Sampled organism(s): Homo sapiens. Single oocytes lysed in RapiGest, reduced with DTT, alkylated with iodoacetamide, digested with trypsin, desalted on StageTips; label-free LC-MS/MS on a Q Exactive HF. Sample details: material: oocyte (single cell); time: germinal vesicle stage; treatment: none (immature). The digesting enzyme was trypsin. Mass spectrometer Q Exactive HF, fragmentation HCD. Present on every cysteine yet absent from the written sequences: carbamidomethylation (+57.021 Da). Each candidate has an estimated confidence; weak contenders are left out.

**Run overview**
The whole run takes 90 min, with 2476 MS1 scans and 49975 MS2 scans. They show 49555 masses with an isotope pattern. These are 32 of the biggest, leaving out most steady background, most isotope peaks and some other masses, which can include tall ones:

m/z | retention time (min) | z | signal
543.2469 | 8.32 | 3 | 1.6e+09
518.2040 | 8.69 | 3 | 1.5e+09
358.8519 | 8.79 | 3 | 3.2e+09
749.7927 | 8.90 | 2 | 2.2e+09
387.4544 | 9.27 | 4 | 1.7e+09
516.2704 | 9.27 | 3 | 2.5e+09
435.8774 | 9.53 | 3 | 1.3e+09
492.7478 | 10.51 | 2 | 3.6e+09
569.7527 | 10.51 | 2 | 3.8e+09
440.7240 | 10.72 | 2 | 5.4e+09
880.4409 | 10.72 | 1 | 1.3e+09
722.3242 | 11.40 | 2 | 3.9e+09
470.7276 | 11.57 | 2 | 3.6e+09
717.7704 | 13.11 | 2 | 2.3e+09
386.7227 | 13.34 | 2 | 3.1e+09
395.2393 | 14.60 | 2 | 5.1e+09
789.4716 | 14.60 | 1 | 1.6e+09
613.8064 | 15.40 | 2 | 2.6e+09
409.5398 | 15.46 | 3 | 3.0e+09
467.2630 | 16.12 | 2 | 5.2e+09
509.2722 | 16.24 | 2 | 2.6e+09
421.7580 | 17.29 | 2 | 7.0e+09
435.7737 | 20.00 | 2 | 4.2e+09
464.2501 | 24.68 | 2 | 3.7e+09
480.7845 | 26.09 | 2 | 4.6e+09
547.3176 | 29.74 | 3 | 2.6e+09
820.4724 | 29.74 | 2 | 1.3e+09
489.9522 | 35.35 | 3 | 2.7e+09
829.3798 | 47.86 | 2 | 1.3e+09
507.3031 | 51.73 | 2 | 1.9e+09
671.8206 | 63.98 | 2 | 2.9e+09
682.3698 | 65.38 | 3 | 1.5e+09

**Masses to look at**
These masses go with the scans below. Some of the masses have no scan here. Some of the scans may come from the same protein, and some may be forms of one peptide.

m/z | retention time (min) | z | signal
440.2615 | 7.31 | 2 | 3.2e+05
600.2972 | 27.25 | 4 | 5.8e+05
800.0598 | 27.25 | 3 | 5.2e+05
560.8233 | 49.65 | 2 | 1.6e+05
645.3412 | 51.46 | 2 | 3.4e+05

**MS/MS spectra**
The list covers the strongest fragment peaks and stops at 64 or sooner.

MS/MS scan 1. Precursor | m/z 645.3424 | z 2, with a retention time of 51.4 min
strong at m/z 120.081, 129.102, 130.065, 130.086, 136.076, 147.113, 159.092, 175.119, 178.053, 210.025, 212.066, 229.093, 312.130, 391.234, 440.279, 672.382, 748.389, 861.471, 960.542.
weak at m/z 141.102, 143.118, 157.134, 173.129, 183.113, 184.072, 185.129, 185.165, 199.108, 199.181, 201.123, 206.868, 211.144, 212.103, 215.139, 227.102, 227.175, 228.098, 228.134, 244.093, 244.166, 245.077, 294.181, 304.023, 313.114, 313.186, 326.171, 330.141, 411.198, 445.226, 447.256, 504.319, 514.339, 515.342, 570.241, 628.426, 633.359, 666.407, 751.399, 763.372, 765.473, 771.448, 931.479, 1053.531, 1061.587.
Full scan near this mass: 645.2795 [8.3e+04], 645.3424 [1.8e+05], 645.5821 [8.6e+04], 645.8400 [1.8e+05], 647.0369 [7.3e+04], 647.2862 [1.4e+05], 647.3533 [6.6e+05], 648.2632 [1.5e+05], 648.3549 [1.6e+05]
Best hit: NNTVIDELPFK, probability 99%
Protein: GRB2-associated-binding protein 2 (GAB2, Q9UQC2)
Assignments: 120.08 = imm F, 129.10 = y1-H2O, 130.09 = y1-NH3, 147.11 = y1, 212.07 = b2-NH3, 229.09 = b2, 294.18 = y2, 312.13 = b3-H2O, 313.11 = b3-NH3, 330.14 = b3, 391.23 = y3, 411.20 = b4-H2O, 504.32 = y4, 633.36 = y5, 748.39 = y6, 861.47 = y7, 960.54 = y8, 1061.59 = y9

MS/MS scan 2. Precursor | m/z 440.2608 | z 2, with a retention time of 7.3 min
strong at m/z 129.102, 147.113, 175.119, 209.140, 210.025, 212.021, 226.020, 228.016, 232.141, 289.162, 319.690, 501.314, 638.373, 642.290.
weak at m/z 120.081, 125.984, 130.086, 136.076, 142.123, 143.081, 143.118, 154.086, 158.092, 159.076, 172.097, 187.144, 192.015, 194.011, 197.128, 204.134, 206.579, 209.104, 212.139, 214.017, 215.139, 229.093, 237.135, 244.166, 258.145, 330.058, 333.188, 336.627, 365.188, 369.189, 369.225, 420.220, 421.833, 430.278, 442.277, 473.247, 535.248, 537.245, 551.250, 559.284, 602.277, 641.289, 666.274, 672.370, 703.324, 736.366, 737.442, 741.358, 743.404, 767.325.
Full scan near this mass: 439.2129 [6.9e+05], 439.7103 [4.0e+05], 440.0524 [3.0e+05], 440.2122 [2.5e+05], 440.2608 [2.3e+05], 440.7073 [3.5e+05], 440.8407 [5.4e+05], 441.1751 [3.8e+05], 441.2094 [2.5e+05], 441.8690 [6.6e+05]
Best hit: AAVHAGVVR, probability 99%
Protein: Cysteine-rich secretory protein LCCL domain-containing 1 (CRISPLD1, Q9H336)
Assignments: 143.08 = b2, 158.09 = y1-NH3, 175.12 = y1, 319.69 = y6++, 369.23 = y7++, 430.28 = y4, 501.31 = y5, 638.37 = y6, 737.44 = y7
Further peaks fit a co-eluting peptide: LTDADAM(ox)K [z=2] - 147.11 = y1, 215.14 = b2, 365.19 = y3, 551.25 = y5, 666.27 = y6, 767.33 = y7

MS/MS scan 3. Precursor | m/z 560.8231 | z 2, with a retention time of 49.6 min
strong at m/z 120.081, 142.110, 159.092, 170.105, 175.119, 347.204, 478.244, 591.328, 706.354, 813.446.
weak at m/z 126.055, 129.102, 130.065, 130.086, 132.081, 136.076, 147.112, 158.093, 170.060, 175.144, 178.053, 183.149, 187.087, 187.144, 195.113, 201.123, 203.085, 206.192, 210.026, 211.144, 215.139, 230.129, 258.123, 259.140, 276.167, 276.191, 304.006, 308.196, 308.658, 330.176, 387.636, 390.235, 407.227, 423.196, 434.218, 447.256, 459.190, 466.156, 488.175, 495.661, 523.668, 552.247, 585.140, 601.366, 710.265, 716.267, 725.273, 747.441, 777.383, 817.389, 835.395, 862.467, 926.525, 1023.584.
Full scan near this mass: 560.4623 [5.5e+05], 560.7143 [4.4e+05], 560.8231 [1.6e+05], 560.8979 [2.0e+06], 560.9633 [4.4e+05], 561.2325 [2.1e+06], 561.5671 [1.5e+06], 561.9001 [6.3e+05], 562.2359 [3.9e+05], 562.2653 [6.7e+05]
Best hit: PPIPDEVVVR, probability 99%
Protein: Transducin-like enhancer protein 7 (TLE7, A0A1W2PR48)
Assignments: 158.09 = y1-NH3, 175.12 = y1, 195.11 = b2, 308.20 = b3, 407.23 = y7++, 601.37 = y5, 813.45 = y7, 926.53 = y8, 1023.58 = y9

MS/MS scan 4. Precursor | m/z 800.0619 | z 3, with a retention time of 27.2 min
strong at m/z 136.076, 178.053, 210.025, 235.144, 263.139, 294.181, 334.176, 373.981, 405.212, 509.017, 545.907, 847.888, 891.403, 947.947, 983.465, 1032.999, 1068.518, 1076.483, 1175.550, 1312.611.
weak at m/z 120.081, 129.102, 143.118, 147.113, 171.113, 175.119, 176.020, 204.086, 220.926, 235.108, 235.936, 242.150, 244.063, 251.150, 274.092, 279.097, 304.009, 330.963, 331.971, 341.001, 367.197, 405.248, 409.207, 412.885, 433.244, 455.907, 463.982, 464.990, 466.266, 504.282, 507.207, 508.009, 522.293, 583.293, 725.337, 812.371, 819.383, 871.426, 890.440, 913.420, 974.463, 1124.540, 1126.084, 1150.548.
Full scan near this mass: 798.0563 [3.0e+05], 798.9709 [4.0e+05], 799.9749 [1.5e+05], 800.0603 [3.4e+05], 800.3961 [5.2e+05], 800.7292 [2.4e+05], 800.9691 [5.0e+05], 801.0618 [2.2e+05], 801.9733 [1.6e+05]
Best hit: VYAVAISGSTHHVYTCGSGYIR, probability 99%
Protein: Transducin-like enhancer protein 7 (TLE7, A0A1W2PR48)
Assignments: 136.08 = imm Y, 143.12 = int AV-CO, 171.11 = int AV, 175.12 = y1, 235.11 = int YA, 235.14 = a2, 242.15 = int AVA, 263.14 = b2, 334.18 = b3, 405.21 = int YAVA, 405.25 = a4, 433.24 = b4, 504.28 = b5, 725.34 = y12++, 812.37 = y7, 819.38 = y14++, 847.89 = y15++, 891.40 = y16++, 913.42 = y8, 947.95 = y17++, 974.46 = b19++, 983.47 = y18++, 1033.00 = y19++, 1068.52 = y20++, 1076.48 = y9, 1175.55 = y10, 1312.61 = y11

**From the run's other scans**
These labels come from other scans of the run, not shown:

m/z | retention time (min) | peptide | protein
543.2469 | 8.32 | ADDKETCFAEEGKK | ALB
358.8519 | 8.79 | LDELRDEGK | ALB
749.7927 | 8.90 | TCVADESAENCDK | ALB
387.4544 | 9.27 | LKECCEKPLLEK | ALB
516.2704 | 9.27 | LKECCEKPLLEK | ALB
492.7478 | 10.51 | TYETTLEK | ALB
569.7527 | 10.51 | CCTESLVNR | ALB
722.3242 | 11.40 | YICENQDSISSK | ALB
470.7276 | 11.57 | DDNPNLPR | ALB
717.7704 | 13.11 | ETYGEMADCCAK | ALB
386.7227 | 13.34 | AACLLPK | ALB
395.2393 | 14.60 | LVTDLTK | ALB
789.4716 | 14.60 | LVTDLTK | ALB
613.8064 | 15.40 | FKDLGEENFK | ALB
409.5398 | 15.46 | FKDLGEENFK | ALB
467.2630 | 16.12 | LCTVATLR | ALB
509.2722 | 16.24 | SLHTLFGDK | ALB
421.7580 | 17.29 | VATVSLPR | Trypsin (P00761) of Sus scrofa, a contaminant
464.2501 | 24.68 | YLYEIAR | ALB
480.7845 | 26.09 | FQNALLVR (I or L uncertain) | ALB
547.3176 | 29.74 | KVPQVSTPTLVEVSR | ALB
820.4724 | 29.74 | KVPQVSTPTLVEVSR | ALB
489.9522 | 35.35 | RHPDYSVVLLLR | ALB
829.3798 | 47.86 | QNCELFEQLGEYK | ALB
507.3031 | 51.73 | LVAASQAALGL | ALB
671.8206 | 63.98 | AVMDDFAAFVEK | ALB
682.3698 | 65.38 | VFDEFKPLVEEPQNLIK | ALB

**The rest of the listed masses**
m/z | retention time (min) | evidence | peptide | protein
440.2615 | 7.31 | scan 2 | AAVHAGVVR | CRISPLD1
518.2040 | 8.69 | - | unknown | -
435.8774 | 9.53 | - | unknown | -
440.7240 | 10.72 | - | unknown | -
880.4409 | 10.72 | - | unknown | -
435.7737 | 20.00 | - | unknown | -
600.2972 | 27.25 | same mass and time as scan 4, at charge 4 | VYAVAISGSTHHVYTCGSGYIR | TLE7
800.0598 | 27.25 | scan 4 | VYAVAISGSTHHVYTCGSGYIR | TLE7
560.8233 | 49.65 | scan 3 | PPIPDEVVVR | TLE7
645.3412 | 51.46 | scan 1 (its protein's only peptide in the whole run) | NNTVIDELPFK | GAB2 (rests on one peptide)

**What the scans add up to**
- Scans 3 and 4: 2 peptides of Transducin-like enhancer protein 7 (TLE7, A0A1W2PR48). These scans cover residues 132-141 and 161-182 of its 441 residues.